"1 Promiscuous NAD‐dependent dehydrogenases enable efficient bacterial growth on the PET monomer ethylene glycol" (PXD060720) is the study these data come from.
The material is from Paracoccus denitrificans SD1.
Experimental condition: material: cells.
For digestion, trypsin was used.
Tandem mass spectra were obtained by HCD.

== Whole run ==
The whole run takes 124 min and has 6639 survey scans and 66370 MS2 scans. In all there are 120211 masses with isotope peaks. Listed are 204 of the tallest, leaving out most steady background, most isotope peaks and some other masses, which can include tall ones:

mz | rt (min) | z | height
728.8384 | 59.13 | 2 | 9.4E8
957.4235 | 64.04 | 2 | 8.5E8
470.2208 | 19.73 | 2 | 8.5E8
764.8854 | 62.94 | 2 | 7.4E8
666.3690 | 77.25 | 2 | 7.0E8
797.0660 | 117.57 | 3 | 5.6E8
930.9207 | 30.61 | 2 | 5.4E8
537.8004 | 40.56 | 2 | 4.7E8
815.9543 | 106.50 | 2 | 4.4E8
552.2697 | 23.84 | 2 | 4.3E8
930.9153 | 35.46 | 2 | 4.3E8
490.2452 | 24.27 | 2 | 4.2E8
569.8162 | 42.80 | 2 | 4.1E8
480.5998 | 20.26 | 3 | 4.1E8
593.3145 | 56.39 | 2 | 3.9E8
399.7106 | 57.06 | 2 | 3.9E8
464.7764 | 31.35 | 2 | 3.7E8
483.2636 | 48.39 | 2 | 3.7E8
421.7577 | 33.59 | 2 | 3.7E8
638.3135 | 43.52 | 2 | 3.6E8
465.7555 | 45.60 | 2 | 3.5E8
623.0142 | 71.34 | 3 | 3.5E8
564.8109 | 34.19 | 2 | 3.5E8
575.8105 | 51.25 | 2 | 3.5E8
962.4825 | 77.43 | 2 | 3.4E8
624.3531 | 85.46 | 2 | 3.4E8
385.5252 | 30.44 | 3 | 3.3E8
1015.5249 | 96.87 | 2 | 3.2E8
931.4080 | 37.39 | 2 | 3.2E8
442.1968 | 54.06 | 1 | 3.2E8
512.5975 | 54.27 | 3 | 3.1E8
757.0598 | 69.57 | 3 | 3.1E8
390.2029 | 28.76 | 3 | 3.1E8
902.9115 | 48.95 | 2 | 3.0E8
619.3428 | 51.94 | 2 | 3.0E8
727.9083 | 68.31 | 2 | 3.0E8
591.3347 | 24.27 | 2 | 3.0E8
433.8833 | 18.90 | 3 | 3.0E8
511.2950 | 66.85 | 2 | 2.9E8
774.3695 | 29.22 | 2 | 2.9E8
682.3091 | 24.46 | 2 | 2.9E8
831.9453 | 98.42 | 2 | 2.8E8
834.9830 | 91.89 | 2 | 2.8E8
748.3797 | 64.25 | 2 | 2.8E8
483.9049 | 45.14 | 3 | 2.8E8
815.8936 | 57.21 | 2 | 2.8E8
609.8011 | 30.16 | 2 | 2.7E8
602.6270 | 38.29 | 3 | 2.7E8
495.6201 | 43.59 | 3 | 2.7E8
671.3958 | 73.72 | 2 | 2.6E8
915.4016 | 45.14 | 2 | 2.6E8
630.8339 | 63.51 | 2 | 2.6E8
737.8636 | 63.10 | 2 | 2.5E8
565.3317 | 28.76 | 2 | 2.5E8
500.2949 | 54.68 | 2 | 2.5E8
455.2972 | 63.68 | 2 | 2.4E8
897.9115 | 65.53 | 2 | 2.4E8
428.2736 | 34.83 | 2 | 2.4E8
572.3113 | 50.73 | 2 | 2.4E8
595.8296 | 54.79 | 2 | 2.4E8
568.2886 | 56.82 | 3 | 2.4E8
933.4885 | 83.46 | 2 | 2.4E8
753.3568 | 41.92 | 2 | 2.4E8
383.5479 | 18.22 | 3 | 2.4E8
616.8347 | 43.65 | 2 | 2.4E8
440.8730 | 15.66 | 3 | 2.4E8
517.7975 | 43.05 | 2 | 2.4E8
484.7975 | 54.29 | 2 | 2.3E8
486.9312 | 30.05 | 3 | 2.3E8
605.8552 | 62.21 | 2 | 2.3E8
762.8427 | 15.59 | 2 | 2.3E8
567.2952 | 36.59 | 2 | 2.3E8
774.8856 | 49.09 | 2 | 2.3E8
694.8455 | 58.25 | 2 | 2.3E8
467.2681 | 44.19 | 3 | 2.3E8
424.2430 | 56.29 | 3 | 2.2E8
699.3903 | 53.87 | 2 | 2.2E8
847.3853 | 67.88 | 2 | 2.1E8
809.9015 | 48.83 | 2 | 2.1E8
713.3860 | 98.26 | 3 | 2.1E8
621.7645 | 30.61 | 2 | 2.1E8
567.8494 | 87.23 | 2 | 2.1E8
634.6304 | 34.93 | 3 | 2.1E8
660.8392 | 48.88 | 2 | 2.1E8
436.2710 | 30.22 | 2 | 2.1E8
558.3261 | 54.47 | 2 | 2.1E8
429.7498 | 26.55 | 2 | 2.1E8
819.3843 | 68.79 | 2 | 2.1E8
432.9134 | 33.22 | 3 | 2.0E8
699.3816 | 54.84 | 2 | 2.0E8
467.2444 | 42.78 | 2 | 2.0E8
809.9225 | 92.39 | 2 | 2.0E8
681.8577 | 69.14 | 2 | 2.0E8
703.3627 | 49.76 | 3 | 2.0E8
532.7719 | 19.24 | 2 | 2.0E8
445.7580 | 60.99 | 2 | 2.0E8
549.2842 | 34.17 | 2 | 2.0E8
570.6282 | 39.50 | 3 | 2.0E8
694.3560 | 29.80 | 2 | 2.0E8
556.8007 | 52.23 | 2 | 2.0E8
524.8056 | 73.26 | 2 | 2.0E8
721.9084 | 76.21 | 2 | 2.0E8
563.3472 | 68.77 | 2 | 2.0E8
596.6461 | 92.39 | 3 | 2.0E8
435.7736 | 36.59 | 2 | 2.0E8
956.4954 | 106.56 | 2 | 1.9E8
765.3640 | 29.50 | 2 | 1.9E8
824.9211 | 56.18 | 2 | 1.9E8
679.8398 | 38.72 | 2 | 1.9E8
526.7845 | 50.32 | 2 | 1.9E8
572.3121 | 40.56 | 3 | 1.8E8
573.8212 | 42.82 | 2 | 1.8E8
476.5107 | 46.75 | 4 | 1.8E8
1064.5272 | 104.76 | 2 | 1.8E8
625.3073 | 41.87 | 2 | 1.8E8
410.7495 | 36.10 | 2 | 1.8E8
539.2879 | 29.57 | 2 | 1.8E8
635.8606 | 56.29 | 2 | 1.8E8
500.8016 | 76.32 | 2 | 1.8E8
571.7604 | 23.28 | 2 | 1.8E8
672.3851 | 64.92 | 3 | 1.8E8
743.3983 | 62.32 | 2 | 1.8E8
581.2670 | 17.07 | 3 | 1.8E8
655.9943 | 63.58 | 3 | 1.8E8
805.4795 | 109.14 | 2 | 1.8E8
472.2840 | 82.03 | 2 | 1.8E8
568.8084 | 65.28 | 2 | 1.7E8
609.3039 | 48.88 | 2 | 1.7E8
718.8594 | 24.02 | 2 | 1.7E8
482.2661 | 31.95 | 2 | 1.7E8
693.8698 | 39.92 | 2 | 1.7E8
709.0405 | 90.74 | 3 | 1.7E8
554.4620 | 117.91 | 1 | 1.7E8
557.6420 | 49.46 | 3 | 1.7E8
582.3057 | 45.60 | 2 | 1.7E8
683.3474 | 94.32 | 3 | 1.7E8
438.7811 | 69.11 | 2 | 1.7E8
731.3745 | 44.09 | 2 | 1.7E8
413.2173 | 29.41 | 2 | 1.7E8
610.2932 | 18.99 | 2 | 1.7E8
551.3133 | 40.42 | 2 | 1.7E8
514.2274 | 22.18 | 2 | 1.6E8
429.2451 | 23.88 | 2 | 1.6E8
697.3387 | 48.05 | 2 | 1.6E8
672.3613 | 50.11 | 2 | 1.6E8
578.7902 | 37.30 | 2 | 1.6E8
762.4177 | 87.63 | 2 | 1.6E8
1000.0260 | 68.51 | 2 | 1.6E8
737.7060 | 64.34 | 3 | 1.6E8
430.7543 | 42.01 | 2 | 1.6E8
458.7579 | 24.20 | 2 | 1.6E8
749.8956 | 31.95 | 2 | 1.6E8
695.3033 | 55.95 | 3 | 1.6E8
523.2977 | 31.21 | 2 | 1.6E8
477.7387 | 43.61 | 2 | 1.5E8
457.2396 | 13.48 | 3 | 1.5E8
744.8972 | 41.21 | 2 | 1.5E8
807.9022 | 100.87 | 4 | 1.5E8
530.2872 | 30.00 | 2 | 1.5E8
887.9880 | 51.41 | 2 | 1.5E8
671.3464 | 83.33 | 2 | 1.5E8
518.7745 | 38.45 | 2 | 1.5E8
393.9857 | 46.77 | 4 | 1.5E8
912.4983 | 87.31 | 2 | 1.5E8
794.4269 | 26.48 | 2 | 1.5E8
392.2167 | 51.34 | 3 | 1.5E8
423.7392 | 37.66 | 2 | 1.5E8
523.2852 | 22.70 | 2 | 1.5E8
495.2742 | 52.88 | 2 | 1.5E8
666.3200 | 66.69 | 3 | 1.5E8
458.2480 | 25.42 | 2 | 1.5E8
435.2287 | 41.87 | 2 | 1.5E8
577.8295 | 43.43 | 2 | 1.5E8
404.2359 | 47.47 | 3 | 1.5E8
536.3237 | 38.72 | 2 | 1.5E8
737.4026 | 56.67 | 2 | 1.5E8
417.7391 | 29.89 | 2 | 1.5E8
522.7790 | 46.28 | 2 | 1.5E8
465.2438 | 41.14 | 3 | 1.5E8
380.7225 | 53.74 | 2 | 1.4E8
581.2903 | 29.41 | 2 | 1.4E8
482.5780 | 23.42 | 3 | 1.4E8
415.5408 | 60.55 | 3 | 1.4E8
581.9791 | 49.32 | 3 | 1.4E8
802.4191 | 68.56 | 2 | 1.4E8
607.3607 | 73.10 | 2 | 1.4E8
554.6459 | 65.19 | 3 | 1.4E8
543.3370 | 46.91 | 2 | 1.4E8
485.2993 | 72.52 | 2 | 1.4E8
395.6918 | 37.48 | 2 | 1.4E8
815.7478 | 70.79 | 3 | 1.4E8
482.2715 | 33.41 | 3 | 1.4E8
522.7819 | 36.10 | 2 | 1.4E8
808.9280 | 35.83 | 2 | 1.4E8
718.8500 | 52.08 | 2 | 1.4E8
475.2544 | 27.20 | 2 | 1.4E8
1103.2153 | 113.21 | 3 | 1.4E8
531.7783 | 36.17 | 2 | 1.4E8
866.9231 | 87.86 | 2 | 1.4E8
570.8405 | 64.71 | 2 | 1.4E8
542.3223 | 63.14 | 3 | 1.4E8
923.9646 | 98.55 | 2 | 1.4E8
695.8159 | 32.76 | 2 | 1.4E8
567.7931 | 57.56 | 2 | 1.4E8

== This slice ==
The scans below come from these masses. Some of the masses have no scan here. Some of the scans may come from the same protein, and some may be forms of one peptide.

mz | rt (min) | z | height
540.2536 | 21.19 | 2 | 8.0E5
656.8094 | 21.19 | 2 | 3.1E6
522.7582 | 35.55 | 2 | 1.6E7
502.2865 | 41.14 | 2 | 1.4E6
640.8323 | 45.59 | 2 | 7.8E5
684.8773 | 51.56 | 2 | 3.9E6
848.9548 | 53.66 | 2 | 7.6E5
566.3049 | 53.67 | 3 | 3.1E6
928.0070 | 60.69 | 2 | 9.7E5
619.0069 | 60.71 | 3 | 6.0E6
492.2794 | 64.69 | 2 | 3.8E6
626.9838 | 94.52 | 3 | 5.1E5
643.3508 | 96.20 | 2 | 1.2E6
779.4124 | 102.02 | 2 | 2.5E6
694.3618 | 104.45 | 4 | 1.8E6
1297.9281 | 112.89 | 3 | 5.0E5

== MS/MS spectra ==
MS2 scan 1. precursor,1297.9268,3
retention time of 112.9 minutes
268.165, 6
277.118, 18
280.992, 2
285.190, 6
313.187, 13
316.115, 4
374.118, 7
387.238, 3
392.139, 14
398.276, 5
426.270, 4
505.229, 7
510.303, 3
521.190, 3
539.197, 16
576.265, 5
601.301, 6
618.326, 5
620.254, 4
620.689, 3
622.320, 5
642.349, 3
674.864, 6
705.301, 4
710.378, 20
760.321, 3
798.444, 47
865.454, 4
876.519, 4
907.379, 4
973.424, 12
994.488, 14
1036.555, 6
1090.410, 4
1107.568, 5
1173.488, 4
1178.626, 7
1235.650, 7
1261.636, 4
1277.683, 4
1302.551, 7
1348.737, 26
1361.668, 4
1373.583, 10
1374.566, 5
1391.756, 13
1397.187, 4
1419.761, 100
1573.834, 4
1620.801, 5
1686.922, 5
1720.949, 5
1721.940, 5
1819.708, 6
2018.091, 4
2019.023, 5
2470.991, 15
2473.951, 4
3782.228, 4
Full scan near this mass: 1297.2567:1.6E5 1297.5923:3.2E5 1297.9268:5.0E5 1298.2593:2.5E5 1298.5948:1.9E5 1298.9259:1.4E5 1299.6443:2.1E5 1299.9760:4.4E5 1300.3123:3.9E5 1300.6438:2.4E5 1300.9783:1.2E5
Match: AAGLLESRPPGEGLAPGLFGEEGADEAEAMAEDLFEDE isolated at M+2 90%
Peak identities: 539.197 y4 | 2470.991 y23 | 313.187 b4 | 426.270 b5 +L | 642.349 b7 +ES | 798.444 b8 +R | 1178.626 b12 | 1235.650 b13 +G | 618.326 b13++ | 1348.737 b14 +L | 674.864 b14++ | 1419.761 b15 +A | 710.378 b15++ | 1573.834 b17 +PG | 1686.922 b18 +L | 374.118 y3-H2O | 521.190 y4-H2O | 285.190 a4 | 398.276 a5 | 1391.756 a15 | 268.165 int. PGL | 277.118 int. FE | 316.115 int. GEE | 505.229 int. EDLF | 601.301 int. PGLFGE

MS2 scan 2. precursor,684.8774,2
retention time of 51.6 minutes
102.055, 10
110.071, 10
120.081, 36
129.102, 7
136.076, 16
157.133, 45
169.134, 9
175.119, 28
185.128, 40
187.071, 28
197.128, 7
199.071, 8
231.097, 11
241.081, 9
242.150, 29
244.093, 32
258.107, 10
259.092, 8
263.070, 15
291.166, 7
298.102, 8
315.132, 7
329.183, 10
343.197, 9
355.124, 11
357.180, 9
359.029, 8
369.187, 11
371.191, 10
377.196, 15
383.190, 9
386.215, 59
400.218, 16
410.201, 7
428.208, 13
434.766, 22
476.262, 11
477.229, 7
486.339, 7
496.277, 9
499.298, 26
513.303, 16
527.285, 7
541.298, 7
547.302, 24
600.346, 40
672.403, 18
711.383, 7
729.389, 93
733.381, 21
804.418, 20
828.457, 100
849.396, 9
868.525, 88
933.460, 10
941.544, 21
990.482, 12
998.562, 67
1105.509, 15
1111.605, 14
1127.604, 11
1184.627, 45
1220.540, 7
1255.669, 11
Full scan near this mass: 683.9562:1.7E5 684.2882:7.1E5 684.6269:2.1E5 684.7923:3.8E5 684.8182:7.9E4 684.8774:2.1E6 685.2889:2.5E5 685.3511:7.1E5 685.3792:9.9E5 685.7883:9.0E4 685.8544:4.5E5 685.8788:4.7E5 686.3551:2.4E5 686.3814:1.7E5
Match: LAGEGLVETLPNR 99%
Peak identities: 175.119 y1 +R | 386.215 y3 +PN | 499.298 y4 +L | 600.346 y5 +T | 729.389 y6 +E | 828.457 y7 +V | 941.544 y8 +L | 998.562 y9 +G | 1127.604 y10 +E | 1184.627 y11 +G | 1255.669 y12 +A | 185.128 b2 +LA | 242.150 b3 +G | 371.191 b4 +E | 541.298 b6 +GL | 369.187 y3-NH3 | 711.383 y6-H2O | 410.201 b5-H2O | 157.133 a2 | 343.197 a4 | 513.303 a6 | 187.071 int. GE | 231.097 int. ET | 244.093 int. GEG | 258.107 int. AGE | 315.132 int. AGEG | 102.055 immonium E
Likely also present: M[Oxidation]DDGEAWAVAMR (2+), giving 263.070 b2 | 377.196 y3 | 476.262 y4 | 547.302 y5 | 733.381 y6 | 804.418 y7 | 933.460 y8 | 990.482 y9 | 1105.509 y10 | 1220.540 y11

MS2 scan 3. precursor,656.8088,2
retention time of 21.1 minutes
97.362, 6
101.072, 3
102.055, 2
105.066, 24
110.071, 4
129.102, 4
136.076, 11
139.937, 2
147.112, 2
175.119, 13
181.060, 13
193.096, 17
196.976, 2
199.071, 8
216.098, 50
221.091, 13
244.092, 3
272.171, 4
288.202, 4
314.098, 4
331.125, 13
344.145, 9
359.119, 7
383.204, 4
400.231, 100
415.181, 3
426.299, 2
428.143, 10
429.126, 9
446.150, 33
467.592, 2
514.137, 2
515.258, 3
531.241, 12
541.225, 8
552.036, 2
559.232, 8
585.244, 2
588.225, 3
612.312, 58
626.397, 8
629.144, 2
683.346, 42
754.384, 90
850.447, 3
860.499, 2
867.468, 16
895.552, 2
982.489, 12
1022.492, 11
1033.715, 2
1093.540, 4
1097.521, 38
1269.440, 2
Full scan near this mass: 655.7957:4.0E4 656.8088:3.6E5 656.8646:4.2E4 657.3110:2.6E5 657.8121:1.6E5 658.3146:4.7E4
Match: SQDDIAAPDPQR 99%
Peak identities: 175.119 y1 +R | 400.231 y3 +PQ | 515.258 y4 +D | 612.312 y5 +P | 683.346 y6 +A | 754.384 y7 +A | 867.468 y8 +I | 982.489 y9 +D | 1097.521 y10 +D | 216.098 b2 +SQ | 331.125 b3 +D | 446.150 b4 +D | 559.232 b5 +I | 383.204 y3-NH3 | 850.447 y8-NH3 | 199.071 b2-NH3 | 314.098 b3-NH3 | 428.143 b4-H2O | 429.126 b4-NH3 | 541.225 b5-H2O | 531.241 a5 | 244.092 int. QD | 344.145 int. DDI | 359.119 int. QDD | 415.181 int. DDIA | 101.072 immonium Q

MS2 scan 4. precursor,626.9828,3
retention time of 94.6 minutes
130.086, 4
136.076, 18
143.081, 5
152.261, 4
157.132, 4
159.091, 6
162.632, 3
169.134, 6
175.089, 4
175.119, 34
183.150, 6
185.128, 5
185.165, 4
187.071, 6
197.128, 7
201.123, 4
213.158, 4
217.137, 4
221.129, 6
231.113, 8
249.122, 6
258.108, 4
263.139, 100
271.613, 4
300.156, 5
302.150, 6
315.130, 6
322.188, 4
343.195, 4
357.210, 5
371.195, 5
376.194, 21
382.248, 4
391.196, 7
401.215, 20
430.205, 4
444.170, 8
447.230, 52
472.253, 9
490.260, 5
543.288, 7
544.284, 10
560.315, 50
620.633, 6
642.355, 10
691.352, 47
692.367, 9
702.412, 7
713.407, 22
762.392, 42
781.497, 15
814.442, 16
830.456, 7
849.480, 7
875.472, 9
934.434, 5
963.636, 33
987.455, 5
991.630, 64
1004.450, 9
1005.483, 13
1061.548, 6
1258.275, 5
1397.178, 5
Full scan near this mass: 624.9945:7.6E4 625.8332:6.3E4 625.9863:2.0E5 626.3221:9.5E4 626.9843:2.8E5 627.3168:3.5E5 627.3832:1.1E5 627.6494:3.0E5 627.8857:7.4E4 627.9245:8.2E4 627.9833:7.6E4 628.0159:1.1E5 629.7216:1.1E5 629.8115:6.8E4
Match: FTAAVEAQDALAMIASNR 99%
Peak identities: 175.119 y1 +R | 376.194 y3 +SN | 447.230 y4 +A | 560.315 y5 +I | 691.352 y6 +M | 762.392 y7 +A | 875.472 y8 +L | 1061.548 y10 +DA | 249.122 b2 +FT | 391.196 b4 +AA | 490.260 b5 +V | 1004.450 b10 | 430.205 y4-NH3 | 543.288 y5-NH3 | 231.113 b2-H2O | 302.150 b3-H2O | 472.253 b5-H2O | 987.455 b10-NH3 | 221.129 a2 | 300.156 int. AVE | 315.130 int. AQD | 343.195 int. TAAV | 444.170 int. EAQD

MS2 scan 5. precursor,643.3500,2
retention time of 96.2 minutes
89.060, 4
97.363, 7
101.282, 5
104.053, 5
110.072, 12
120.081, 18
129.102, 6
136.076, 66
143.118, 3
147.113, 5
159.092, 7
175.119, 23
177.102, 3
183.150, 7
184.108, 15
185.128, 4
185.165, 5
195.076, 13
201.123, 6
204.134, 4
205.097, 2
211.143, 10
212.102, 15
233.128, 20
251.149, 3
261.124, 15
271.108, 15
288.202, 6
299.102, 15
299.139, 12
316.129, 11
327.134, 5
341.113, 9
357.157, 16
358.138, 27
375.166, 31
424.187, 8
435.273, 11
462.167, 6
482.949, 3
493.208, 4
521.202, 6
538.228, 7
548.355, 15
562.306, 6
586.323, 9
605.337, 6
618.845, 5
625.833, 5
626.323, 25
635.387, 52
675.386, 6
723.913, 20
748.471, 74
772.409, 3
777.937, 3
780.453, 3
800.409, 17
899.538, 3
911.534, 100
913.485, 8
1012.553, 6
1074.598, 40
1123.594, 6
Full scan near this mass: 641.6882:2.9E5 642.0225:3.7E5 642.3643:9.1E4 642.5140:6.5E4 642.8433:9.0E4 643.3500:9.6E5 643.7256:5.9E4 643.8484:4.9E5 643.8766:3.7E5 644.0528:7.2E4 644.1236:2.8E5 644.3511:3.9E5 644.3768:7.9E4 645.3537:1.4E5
Match: NPYYLSLFLR 99%
Peak identities: 175.119 y1 +R | 288.202 y2 +L | 435.273 y3 +F | 548.355 y4 +L | 635.387 y5 +S | 748.471 y6 +L | 911.534 y7 +Y | 1074.598 y8 +Y | 586.323 y9++ +P | 212.102 b2 +NP | 375.166 b3 +Y | 538.228 b4 +Y | 195.076 b2-NH3 | 357.157 b3-H2O | 358.138 b3-NH3 | 521.202 b4-NH3 | 184.108 a2 | 201.123 int. LS | 233.128 int. PY-CO | 261.124 int. PY | 299.139 int. YY-CO | 327.134 int. YY | 424.187 int. PYY | 120.081 immonium F | 136.076 immonium Y

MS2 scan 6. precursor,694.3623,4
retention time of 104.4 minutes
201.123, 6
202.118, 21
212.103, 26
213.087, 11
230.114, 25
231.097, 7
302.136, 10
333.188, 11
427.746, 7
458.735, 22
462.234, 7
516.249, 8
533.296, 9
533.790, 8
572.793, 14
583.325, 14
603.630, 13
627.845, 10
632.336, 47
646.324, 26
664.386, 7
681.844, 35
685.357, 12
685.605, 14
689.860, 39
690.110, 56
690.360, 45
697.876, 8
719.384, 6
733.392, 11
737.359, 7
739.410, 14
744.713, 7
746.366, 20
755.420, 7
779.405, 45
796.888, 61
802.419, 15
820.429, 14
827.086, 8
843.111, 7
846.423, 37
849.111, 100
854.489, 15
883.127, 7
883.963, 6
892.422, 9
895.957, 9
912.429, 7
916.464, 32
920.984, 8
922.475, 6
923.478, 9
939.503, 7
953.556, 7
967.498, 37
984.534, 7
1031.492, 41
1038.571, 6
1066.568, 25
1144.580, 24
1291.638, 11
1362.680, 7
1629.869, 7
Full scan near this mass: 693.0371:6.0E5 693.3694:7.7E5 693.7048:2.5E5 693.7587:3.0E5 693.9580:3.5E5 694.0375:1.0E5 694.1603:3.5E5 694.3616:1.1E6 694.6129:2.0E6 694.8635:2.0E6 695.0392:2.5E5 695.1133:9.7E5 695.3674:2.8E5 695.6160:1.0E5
Match: QTPGRPVTFVVTEAFLDHFGLESAR 99%
Peak identities: 333.188 y3 +SAR | 462.234 y4 +E | 632.336 y6 +GL | 779.405 y7 +F | 916.464 y8 +H | 458.735 y8++ | 1031.492 y9 +D | 516.249 y9++ | 1144.580 y10 +L | 572.793 y10++ | 1291.638 y11 +F | 646.324 y11++ | 1362.680 y12 +A | 681.844 y12++ | 746.366 y13++ +E | 796.888 y14++ +T | 846.423 y15++ +V | 895.957 y16++ +V | 849.111 y23+++ | 230.114 b2 +QT | 984.534 b9 | 737.359 y13-H2O++ | 212.103 b2-H2O | 213.087 b2-NH3 | 719.384 b7-NH3 | 820.429 b8-NH3 | 967.498 b9-NH3 | 1066.568 b10-NH3 | 533.296 b10-H2O++ | 533.790 b10-NH3++ | 583.325 b11-NH3++ | 697.876 b13-H2O++ | 733.392 b14-H2O++ | 920.984 b17-H2O++ | 202.118 a2 | 689.860 precursor-H2O++++ | 690.110 precursor-NH3++++ | 201.123 int. VT | 231.097 int. TE | 302.136 int. TEA | 690.360 precursor-NH3++++ iso1

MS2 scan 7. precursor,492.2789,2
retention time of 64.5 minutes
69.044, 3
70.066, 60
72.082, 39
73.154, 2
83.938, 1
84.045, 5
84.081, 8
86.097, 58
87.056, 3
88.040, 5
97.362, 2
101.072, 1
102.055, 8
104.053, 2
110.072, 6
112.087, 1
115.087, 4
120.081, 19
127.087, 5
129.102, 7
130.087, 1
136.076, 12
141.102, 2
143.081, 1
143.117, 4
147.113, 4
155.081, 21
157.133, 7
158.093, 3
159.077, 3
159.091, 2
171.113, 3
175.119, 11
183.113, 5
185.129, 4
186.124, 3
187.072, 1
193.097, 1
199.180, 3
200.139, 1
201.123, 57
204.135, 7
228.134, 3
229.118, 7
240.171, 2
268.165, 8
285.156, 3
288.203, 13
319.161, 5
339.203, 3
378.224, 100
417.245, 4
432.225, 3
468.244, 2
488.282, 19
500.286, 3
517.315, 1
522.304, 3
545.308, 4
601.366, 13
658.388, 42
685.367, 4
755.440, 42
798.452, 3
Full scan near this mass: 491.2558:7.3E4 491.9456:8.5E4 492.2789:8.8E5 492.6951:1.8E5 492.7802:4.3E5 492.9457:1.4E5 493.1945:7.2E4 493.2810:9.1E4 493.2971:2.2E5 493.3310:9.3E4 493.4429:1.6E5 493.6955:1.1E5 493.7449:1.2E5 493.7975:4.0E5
Match: DLPGLAELR 99%
Peak identities: 175.119 y1 +R | 288.203 y2 +L | 417.245 y3 +E | 488.282 y4 +A | 601.366 y5 +L | 658.388 y6 +G | 755.440 y7 +P | 378.224 y7++ | 229.118 b2 +DL | 158.093 y1-NH3 | 88.040 a1 | 201.123 a2 | 127.087 int. PG-CO | 143.117 int. GL-CO | 155.081 int. PG | 157.133 int. LA-CO | 171.113 int. GL | 185.129 int. LA | 268.165 int. LPG | 339.203 int. PGLA | 468.244 int. PGLAE | 70.066 immonium P | 84.045 immonium E-H2O | 86.097 immonium L/I | 102.055 immonium E | 112.087 immonium R-NH3

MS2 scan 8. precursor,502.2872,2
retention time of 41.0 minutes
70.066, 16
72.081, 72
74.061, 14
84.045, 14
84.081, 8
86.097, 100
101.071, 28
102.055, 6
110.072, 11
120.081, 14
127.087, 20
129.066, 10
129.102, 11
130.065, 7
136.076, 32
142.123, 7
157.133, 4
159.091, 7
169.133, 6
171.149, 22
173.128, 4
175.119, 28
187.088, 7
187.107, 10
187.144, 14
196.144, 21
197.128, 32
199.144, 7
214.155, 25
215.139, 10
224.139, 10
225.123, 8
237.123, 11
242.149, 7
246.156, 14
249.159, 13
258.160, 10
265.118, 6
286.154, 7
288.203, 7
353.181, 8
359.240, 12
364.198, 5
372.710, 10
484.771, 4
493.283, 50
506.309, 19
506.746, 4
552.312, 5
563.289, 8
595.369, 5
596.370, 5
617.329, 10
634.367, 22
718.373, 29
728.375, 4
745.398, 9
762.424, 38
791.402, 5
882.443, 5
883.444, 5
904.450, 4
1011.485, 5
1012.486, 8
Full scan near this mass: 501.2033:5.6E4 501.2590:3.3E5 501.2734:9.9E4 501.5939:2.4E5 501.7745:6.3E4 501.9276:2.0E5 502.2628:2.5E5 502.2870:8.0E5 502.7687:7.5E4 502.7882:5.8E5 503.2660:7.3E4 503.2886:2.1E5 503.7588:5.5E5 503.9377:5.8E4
Match: QIQQFLAR 99%
Peak identities: 175.119 y1 +R | 246.156 y2 +A | 359.240 y3 +L | 506.309 y4 +F | 634.367 y5 +Q | 762.424 y6 +Q | 242.149 b2 +QI | 745.398 y6-NH3 | 224.139 b2-H2O | 225.123 b2-NH3 | 353.181 b3-NH3 | 101.071 a1 | 214.155 a2 | 493.283 precursor-H2O++ | 84.045 immonium Q-NH3 | 86.097 immonium L/I | 120.081 immonium F

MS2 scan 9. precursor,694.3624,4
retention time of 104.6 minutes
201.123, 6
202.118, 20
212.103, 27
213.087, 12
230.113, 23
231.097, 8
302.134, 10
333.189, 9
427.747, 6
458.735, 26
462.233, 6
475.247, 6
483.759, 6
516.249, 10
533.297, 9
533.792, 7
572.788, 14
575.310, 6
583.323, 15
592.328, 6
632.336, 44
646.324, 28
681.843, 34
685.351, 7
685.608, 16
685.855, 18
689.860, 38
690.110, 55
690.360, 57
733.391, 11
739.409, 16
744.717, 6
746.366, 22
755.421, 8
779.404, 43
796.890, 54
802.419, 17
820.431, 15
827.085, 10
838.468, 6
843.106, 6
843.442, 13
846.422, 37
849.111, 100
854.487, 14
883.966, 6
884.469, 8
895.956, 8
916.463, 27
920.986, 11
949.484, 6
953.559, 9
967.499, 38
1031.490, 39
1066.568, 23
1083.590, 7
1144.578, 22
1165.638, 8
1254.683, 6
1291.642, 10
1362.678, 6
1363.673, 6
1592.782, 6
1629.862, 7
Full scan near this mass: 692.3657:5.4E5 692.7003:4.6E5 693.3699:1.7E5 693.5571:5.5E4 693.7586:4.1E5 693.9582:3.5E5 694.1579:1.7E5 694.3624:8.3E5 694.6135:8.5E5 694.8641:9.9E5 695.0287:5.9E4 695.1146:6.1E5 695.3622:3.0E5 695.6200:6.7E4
Same precursor as scan 6 and at about the same time. The peaks in common include that scan's y11++, y12, y12++, y13++, y14++, y15++, y16++ and y23+++.
Match: QTPGRPVTFVVTEAFLDHFGLESAR 99%
Peak identities: 333.189 y3 +SAR | 462.233 y4 +E | 575.310 y5 +L | 632.336 y6 +G | 779.404 y7 +F | 916.463 y8 +H | 458.735 y8++ | 1031.490 y9 +D | 516.249 y9++ | 1144.578 y10 +L | 572.788 y10++ | 1291.642 y11 +F | 646.324 y11++ | 1362.678 y12 +A | 681.843 y12++ | 746.366 y13++ +E | 1592.782 y14 +T | 796.890 y14++ | 846.422 y15++ +V | 895.956 y16++ +V | 849.111 y23+++ | 230.113 b2 +QT | 1083.590 b10 | 212.103 b2-H2O | 213.087 b2-NH3 | 820.431 b8-NH3 | 967.499 b9-NH3 | 483.759 b9-H2O++ | 1066.568 b10-NH3 | 533.297 b10-H2O++ | 533.792 b10-NH3++ | 1165.638 b11-NH3 | 583.323 b11-NH3++ | 733.391 b14-H2O++ | 920.986 b17-H2O++ | 202.118 a2 | 689.860 precursor-H2O++++ | 690.110 precursor-NH3++++ | 201.123 int. VT | 231.097 int. TE | 302.134 int. TEA | 690.360 precursor-NH3++++ iso1 | 1363.673 y12 iso1

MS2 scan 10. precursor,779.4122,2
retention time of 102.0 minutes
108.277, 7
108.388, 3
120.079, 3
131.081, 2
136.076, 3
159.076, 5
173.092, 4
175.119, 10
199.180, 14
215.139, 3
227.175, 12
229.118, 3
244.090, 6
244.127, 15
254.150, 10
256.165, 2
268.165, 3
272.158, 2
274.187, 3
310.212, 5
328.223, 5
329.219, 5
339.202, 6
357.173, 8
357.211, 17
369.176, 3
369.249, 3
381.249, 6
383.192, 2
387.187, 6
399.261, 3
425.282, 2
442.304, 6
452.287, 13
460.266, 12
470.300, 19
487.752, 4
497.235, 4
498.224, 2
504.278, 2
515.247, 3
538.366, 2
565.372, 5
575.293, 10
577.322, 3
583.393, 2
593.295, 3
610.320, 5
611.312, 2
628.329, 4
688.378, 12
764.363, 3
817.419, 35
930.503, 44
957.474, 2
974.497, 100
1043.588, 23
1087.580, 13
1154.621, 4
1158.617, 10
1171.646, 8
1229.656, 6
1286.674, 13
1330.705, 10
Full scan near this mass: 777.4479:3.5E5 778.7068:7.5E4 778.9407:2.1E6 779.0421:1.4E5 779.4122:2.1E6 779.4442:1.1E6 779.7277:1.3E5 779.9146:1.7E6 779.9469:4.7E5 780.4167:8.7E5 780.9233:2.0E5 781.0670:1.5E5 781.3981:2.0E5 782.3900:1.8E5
Match: GTLDQLIELDWVR 90%
Peak identities: 175.119 y1 +R | 274.187 y2 +V | 460.266 y3 +W | 575.293 y4 +D | 688.378 y5 +L | 817.419 y6 +E | 930.503 y7 +I | 1043.588 y8 +L | 1171.646 y9 +Q | 1286.674 y10 +D | 159.076 b2 +GT | 272.158 b3 +L | 387.187 b4 +D | 515.247 b5 +Q | 628.329 b6 +L | 1154.621 y9-NH3 | 577.322 y9-H2O++ | 254.150 b3-H2O | 369.176 b4-H2O | 497.235 b5-H2O | 498.224 b5-NH3 | 610.320 b6-H2O | 131.081 a2 | 357.173 int. LDQ
Likely also present: LLTAAIPIMEELSR (2+), giving 227.175 b2 | 328.223 b3 | 399.261 b4 | 470.300 b5 | 504.278 y4 | 764.363 y6 | 974.497 y8 | 1087.580 y9 | 1158.617 y10 | 1229.656 y11 | 1330.705 y12

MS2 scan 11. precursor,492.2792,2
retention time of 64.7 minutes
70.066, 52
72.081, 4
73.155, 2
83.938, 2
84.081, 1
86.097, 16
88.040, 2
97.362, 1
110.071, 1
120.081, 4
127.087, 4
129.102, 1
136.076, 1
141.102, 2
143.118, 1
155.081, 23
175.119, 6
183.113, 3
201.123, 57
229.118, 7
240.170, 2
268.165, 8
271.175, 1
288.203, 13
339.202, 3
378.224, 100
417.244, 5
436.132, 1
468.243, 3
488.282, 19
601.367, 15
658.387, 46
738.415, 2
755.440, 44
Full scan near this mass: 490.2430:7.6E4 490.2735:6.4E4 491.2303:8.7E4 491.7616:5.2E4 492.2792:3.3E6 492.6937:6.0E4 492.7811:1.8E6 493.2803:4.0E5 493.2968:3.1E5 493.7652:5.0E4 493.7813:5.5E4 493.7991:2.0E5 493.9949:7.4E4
The same precursor as scan 7 and at about the same time. The peaks in common include that scan's y1, y2, y3, y4, y5, y6, y7 and y7++.
Match: DLPGLAELR 99%
Peak identities: 175.119 y1 +R | 288.203 y2 +L | 417.244 y3 +E | 488.282 y4 +A | 601.367 y5 +L | 658.387 y6 +G | 755.440 y7 +P | 378.224 y7++ | 229.118 b2 +DL | 271.175 y2-NH3 | 738.415 y7-NH3 | 88.040 a1 | 201.123 a2 | 127.087 int. PG-CO | 155.081 int. PG | 268.165 int. LPG | 339.202 int. PGLA | 468.243 int. PGLAE | 70.066 immonium P | 86.097 immonium L/I

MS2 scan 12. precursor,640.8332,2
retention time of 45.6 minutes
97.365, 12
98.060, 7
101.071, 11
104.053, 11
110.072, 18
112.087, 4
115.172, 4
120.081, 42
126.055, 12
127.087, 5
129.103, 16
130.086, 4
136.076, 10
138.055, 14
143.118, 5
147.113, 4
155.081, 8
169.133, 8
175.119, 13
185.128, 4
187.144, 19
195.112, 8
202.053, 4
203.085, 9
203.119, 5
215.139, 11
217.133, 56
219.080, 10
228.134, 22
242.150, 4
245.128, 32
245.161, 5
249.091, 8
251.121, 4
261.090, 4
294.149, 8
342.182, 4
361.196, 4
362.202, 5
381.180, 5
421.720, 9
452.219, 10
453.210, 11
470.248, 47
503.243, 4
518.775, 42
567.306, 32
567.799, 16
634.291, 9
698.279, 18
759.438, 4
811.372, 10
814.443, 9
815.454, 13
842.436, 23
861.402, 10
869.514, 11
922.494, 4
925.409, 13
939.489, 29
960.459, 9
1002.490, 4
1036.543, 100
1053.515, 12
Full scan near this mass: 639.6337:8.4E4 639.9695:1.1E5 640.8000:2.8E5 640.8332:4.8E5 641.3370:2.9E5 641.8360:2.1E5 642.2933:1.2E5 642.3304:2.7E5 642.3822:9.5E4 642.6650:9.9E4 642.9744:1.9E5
Match: FPPPPLAEQER 95%
Peak identities: 175.119 y1 +R | 842.436 y7 | 421.720 y7++ | 939.489 y8 +P | 470.248 y8++ | 1036.543 y9 +P | 518.775 y9++ | 567.306 y10++ +P | 245.128 b2 +FP | 342.182 b3 +P | 217.133 a2 | 185.128 int. LA | 195.112 int. PP | 101.071 immonium Q | 112.087 immonium R-NH3 | 120.081 immonium F

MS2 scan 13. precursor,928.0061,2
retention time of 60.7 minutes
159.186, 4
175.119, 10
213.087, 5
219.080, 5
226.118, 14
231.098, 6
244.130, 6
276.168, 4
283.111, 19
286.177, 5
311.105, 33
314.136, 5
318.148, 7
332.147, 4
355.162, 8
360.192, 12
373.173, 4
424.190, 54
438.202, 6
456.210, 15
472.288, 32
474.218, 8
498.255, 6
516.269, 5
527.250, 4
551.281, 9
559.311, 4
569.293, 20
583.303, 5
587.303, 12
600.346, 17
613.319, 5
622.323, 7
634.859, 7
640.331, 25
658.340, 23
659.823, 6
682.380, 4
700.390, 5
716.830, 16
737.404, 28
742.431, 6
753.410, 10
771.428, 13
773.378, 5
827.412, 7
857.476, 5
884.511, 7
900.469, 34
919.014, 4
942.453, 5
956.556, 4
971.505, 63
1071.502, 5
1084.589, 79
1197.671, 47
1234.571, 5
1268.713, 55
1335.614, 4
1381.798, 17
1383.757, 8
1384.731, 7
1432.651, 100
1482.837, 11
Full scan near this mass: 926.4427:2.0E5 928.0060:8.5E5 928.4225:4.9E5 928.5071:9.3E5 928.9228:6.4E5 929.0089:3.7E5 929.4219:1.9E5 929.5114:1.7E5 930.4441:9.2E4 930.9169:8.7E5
Match: AATETLAIIAYHQPVTR 99%
Peak identities: 175.119 y1 +R | 276.168 y2 +T | 472.288 y4 +PV | 600.346 y5 +Q | 737.404 y6 +H | 900.469 y7 +Y | 971.505 y8 +A | 1084.589 y9 +I | 1197.671 y10 +I | 1268.713 y11 +A | 634.859 y11++ | 1381.798 y12 +L | 1482.837 y13 +T | 244.130 b3 +AAT | 373.173 b4 +E | 474.218 b5 +T | 587.303 b6 +L | 658.340 b7 +A | 771.428 b8 +I | 884.511 b9 +I | 226.118 b3-H2O | 355.162 b4-H2O | 456.210 b5-H2O | 569.293 b6-H2O | 640.331 b7-H2O | 753.410 b8-H2O | 559.311 a6 | 213.087 int. TE-H2O | 231.098 int. TE | 286.177 int. TLA | 314.136 int. TET-H2O | 332.147 int. TET

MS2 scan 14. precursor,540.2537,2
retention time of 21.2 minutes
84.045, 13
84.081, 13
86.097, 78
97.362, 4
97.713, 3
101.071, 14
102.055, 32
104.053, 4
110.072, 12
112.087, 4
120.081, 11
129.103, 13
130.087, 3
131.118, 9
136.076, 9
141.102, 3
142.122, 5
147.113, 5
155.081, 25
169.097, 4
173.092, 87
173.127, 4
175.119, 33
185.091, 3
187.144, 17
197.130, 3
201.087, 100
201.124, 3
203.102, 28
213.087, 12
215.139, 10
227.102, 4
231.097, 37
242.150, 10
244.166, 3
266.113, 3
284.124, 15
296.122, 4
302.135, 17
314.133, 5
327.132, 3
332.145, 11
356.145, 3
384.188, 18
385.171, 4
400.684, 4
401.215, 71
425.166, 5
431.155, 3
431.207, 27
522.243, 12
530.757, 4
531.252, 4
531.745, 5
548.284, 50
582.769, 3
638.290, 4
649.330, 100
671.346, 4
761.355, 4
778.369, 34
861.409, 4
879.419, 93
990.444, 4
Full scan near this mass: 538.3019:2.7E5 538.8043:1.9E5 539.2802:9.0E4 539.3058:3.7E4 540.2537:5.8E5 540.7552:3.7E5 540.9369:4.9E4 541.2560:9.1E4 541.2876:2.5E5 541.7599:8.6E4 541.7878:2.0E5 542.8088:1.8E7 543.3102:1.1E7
Match: AETETFPER 99%
Peak identities: 175.119 y1 +R | 401.215 y3 +PE | 548.284 y4 +F | 649.330 y5 +T | 778.369 y6 +E | 879.419 y7 +T | 201.087 b2 +AE | 302.135 b3 +T | 384.188 y3-NH3 | 861.409 y7-H2O | 431.207 y7-H2O++ | 990.444 y8-H2O | 284.124 b3-H2O | 173.092 a2 | 531.252 precursor-H2O++ | 531.745 precursor-NH3++ | 203.102 int. ET-CO | 213.087 int. ET-H2O | 227.102 int. PE | 231.097 int. ET | 314.133 int. TET-H2O | 332.145 int. TET | 84.045 immonium E-H2O | 102.055 immonium E | 112.087 immonium R-NH3 | 120.081 immonium F

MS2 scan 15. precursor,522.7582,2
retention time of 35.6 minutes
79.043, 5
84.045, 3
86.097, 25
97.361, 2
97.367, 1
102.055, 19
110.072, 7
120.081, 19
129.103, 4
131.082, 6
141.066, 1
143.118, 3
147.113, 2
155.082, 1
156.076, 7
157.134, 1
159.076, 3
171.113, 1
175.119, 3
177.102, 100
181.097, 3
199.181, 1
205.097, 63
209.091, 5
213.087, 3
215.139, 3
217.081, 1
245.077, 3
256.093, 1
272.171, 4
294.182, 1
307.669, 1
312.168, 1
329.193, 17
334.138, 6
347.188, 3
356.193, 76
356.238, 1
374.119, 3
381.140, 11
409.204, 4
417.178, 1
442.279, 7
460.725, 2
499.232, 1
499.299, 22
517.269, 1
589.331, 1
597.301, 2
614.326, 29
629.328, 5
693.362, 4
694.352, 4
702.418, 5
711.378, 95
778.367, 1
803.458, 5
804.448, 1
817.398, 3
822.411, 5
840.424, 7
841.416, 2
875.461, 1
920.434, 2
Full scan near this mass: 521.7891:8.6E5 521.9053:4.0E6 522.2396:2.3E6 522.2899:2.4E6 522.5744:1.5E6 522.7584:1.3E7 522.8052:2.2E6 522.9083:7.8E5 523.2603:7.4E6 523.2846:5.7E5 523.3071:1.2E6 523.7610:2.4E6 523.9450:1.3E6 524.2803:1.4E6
Match: no reliable match

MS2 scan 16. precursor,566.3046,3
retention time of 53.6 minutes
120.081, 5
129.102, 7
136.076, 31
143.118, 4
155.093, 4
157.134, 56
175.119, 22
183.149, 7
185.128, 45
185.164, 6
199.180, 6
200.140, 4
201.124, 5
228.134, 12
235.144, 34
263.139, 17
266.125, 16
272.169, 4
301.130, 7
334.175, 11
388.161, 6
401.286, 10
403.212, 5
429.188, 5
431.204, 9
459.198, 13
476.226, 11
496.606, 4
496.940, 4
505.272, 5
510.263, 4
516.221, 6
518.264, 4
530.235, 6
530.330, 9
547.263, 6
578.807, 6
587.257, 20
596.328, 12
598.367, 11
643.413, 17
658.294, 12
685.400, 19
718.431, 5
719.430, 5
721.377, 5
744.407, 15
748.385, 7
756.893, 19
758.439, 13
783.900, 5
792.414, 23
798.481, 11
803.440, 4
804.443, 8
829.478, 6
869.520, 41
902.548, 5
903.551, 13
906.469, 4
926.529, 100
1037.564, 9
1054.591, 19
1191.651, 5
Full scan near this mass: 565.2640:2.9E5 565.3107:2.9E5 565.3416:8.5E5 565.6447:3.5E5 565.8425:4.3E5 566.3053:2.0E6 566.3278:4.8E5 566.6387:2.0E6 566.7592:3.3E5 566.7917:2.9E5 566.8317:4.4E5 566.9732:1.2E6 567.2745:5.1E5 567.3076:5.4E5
Match: LAASYHQPADLEIIR 99%
Peak identities: 175.119 y1 +R | 401.286 y3 +II | 530.330 y4 +E | 643.413 y5 +L | 758.439 y6 +D | 829.478 y7 +A | 926.529 y8 +P | 1054.591 y9 +Q | 1191.651 y10 +H | 596.328 y10++ | 721.377 y12++ +SY | 756.893 y13++ +A | 792.414 y14++ +A | 185.128 b2 +LA | 1037.564 y9-NH3 | 748.385 y13-NH3++ | 783.900 y14-NH3++ | 157.134 a2 | 266.125 int. HQ | 301.130 int. YH | 388.161 int. SYH | 429.188 int. YHQ | 459.198 int. ASYH | 516.221 int. SYHQ | 136.076 immonium Y

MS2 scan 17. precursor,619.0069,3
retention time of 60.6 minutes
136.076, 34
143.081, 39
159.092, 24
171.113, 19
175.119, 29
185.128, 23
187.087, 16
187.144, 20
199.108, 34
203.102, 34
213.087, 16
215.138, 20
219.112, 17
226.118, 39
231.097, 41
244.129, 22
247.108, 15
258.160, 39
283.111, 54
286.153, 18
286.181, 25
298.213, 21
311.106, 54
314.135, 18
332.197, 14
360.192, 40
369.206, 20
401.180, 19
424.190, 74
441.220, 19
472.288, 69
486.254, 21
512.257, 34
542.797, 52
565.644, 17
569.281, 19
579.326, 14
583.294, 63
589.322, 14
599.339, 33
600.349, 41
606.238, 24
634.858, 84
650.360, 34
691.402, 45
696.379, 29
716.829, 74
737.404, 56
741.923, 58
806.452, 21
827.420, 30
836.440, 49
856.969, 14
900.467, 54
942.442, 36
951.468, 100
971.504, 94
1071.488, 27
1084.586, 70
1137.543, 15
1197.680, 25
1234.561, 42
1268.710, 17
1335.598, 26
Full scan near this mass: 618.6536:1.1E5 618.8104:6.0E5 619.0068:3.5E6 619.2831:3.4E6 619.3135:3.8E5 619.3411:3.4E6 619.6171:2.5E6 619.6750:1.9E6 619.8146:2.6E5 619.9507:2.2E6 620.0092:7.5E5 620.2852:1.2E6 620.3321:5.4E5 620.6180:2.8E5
Same neutral mass as scan 13, in a different charge state and at about the same time. Recurring here: that scan's y5, y6, y7, y8, y9, y10, y11 and y11++.
Match: AATETLAIIAYHQPVTR 99%
Peak identities: 175.119 y1 +R | 472.288 y4 +PVT | 600.349 y5 +Q | 737.404 y6 +H | 369.206 y6++ | 900.467 y7 +Y | 971.504 y8 +A | 486.254 y8++ | 1084.586 y9 +I | 542.797 y9++ | 1197.680 y10 +I | 599.339 y10++ | 1268.710 y11 +A | 634.858 y11++ | 691.402 y12++ +L | 741.923 y13++ +T | 806.452 y14++ +E | 856.969 y15++ +T | 143.081 b2 +AA | 244.129 b3 +T | 226.118 b3-H2O | 185.128 int. LA | 187.144 int. TL-CO | 203.102 int. TE-CO | 213.087 int. TE-H2O | 215.138 int. TL | 231.097 int. TE | 298.213 int. LAI | 136.076 immonium Y
Likely also present: M[Oxidation]YIPTYEDMLAAHER (3+), giving 311.106 b2 | 424.190 b3 | 441.220 y3 | 512.257 y4 | 583.294 y5 | 696.379 y6 | 827.420 y7 | 942.442 y8 | 1071.488 y9 | 1335.598 y11

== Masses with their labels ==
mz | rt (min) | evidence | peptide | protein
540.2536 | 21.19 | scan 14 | AETETFPER | Transcriptional regulator, GntR family (A1BBN4)
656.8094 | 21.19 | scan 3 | SQDDIAAPDPQR | Condensin subunit ScpB (A1B369)
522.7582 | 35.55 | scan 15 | unlabelled | -
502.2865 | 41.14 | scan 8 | QIQQFLAR | Transcriptional regulator, GntR family (A1BBN4)
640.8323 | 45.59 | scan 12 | FPPPPLAEQER | Condensin subunit ScpB (A1B369)
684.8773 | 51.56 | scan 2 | LAGEGLVETLPNR | Transcriptional regulator, GntR family (A1BBN4)
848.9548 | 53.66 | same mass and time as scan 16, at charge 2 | LAASYHQPADLEIIR | Transcriptional regulator, GntR family (A1BBN4)
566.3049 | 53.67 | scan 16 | LAASYHQPADLEIIR | Transcriptional regulator, GntR family (A1BBN4)
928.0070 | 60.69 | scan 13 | AATETLAIIAYHQPVTR | Condensin subunit ScpB (A1B369)
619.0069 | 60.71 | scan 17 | AATETLAIIAYHQPVTR | Condensin subunit ScpB (A1B369)
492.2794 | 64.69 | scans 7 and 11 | DLPGLAELR | Condensin subunit ScpB (A1B369)
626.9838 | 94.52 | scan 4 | FTAAVEAQDALAMIASNR | Transcriptional regulator, GntR family (A1BBN4)
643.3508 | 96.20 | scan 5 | NPYYLSLFLR | Transcriptional regulator, GntR family (A1BBN4)
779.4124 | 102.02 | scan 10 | GTLDQLIELDWVR | Condensin subunit ScpB (A1B369)
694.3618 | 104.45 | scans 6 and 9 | QTPGRPVTFVVTEAFLDHFGLESAR | Condensin subunit ScpB (A1B369)
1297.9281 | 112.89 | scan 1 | AAGLLESRPPGEGLAPGLFGEEGADEAEAMAEDLFEDE isolated at M+2 | Condensin subunit ScpB (A1B369)

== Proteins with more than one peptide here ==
- Scans 1, 3, 6, 7, 9, 10, 11, 12, 13 and 17: 7 peptides of Condensin subunit ScpB (Pden_1866, A1B369). These scans cover residues 2-24, 102-118, 132-144 and 150-221 of its 221 residues.
- Scans 2, 4, 5, 8, 14 and 16: 6 peptides of Transcriptional regulator, GntR family (Pden_4868, A1BBN4). These scans cover residues 2-10, 61-73, 102-116, 122-139, 151-160 and 217-224 of its 232 residues.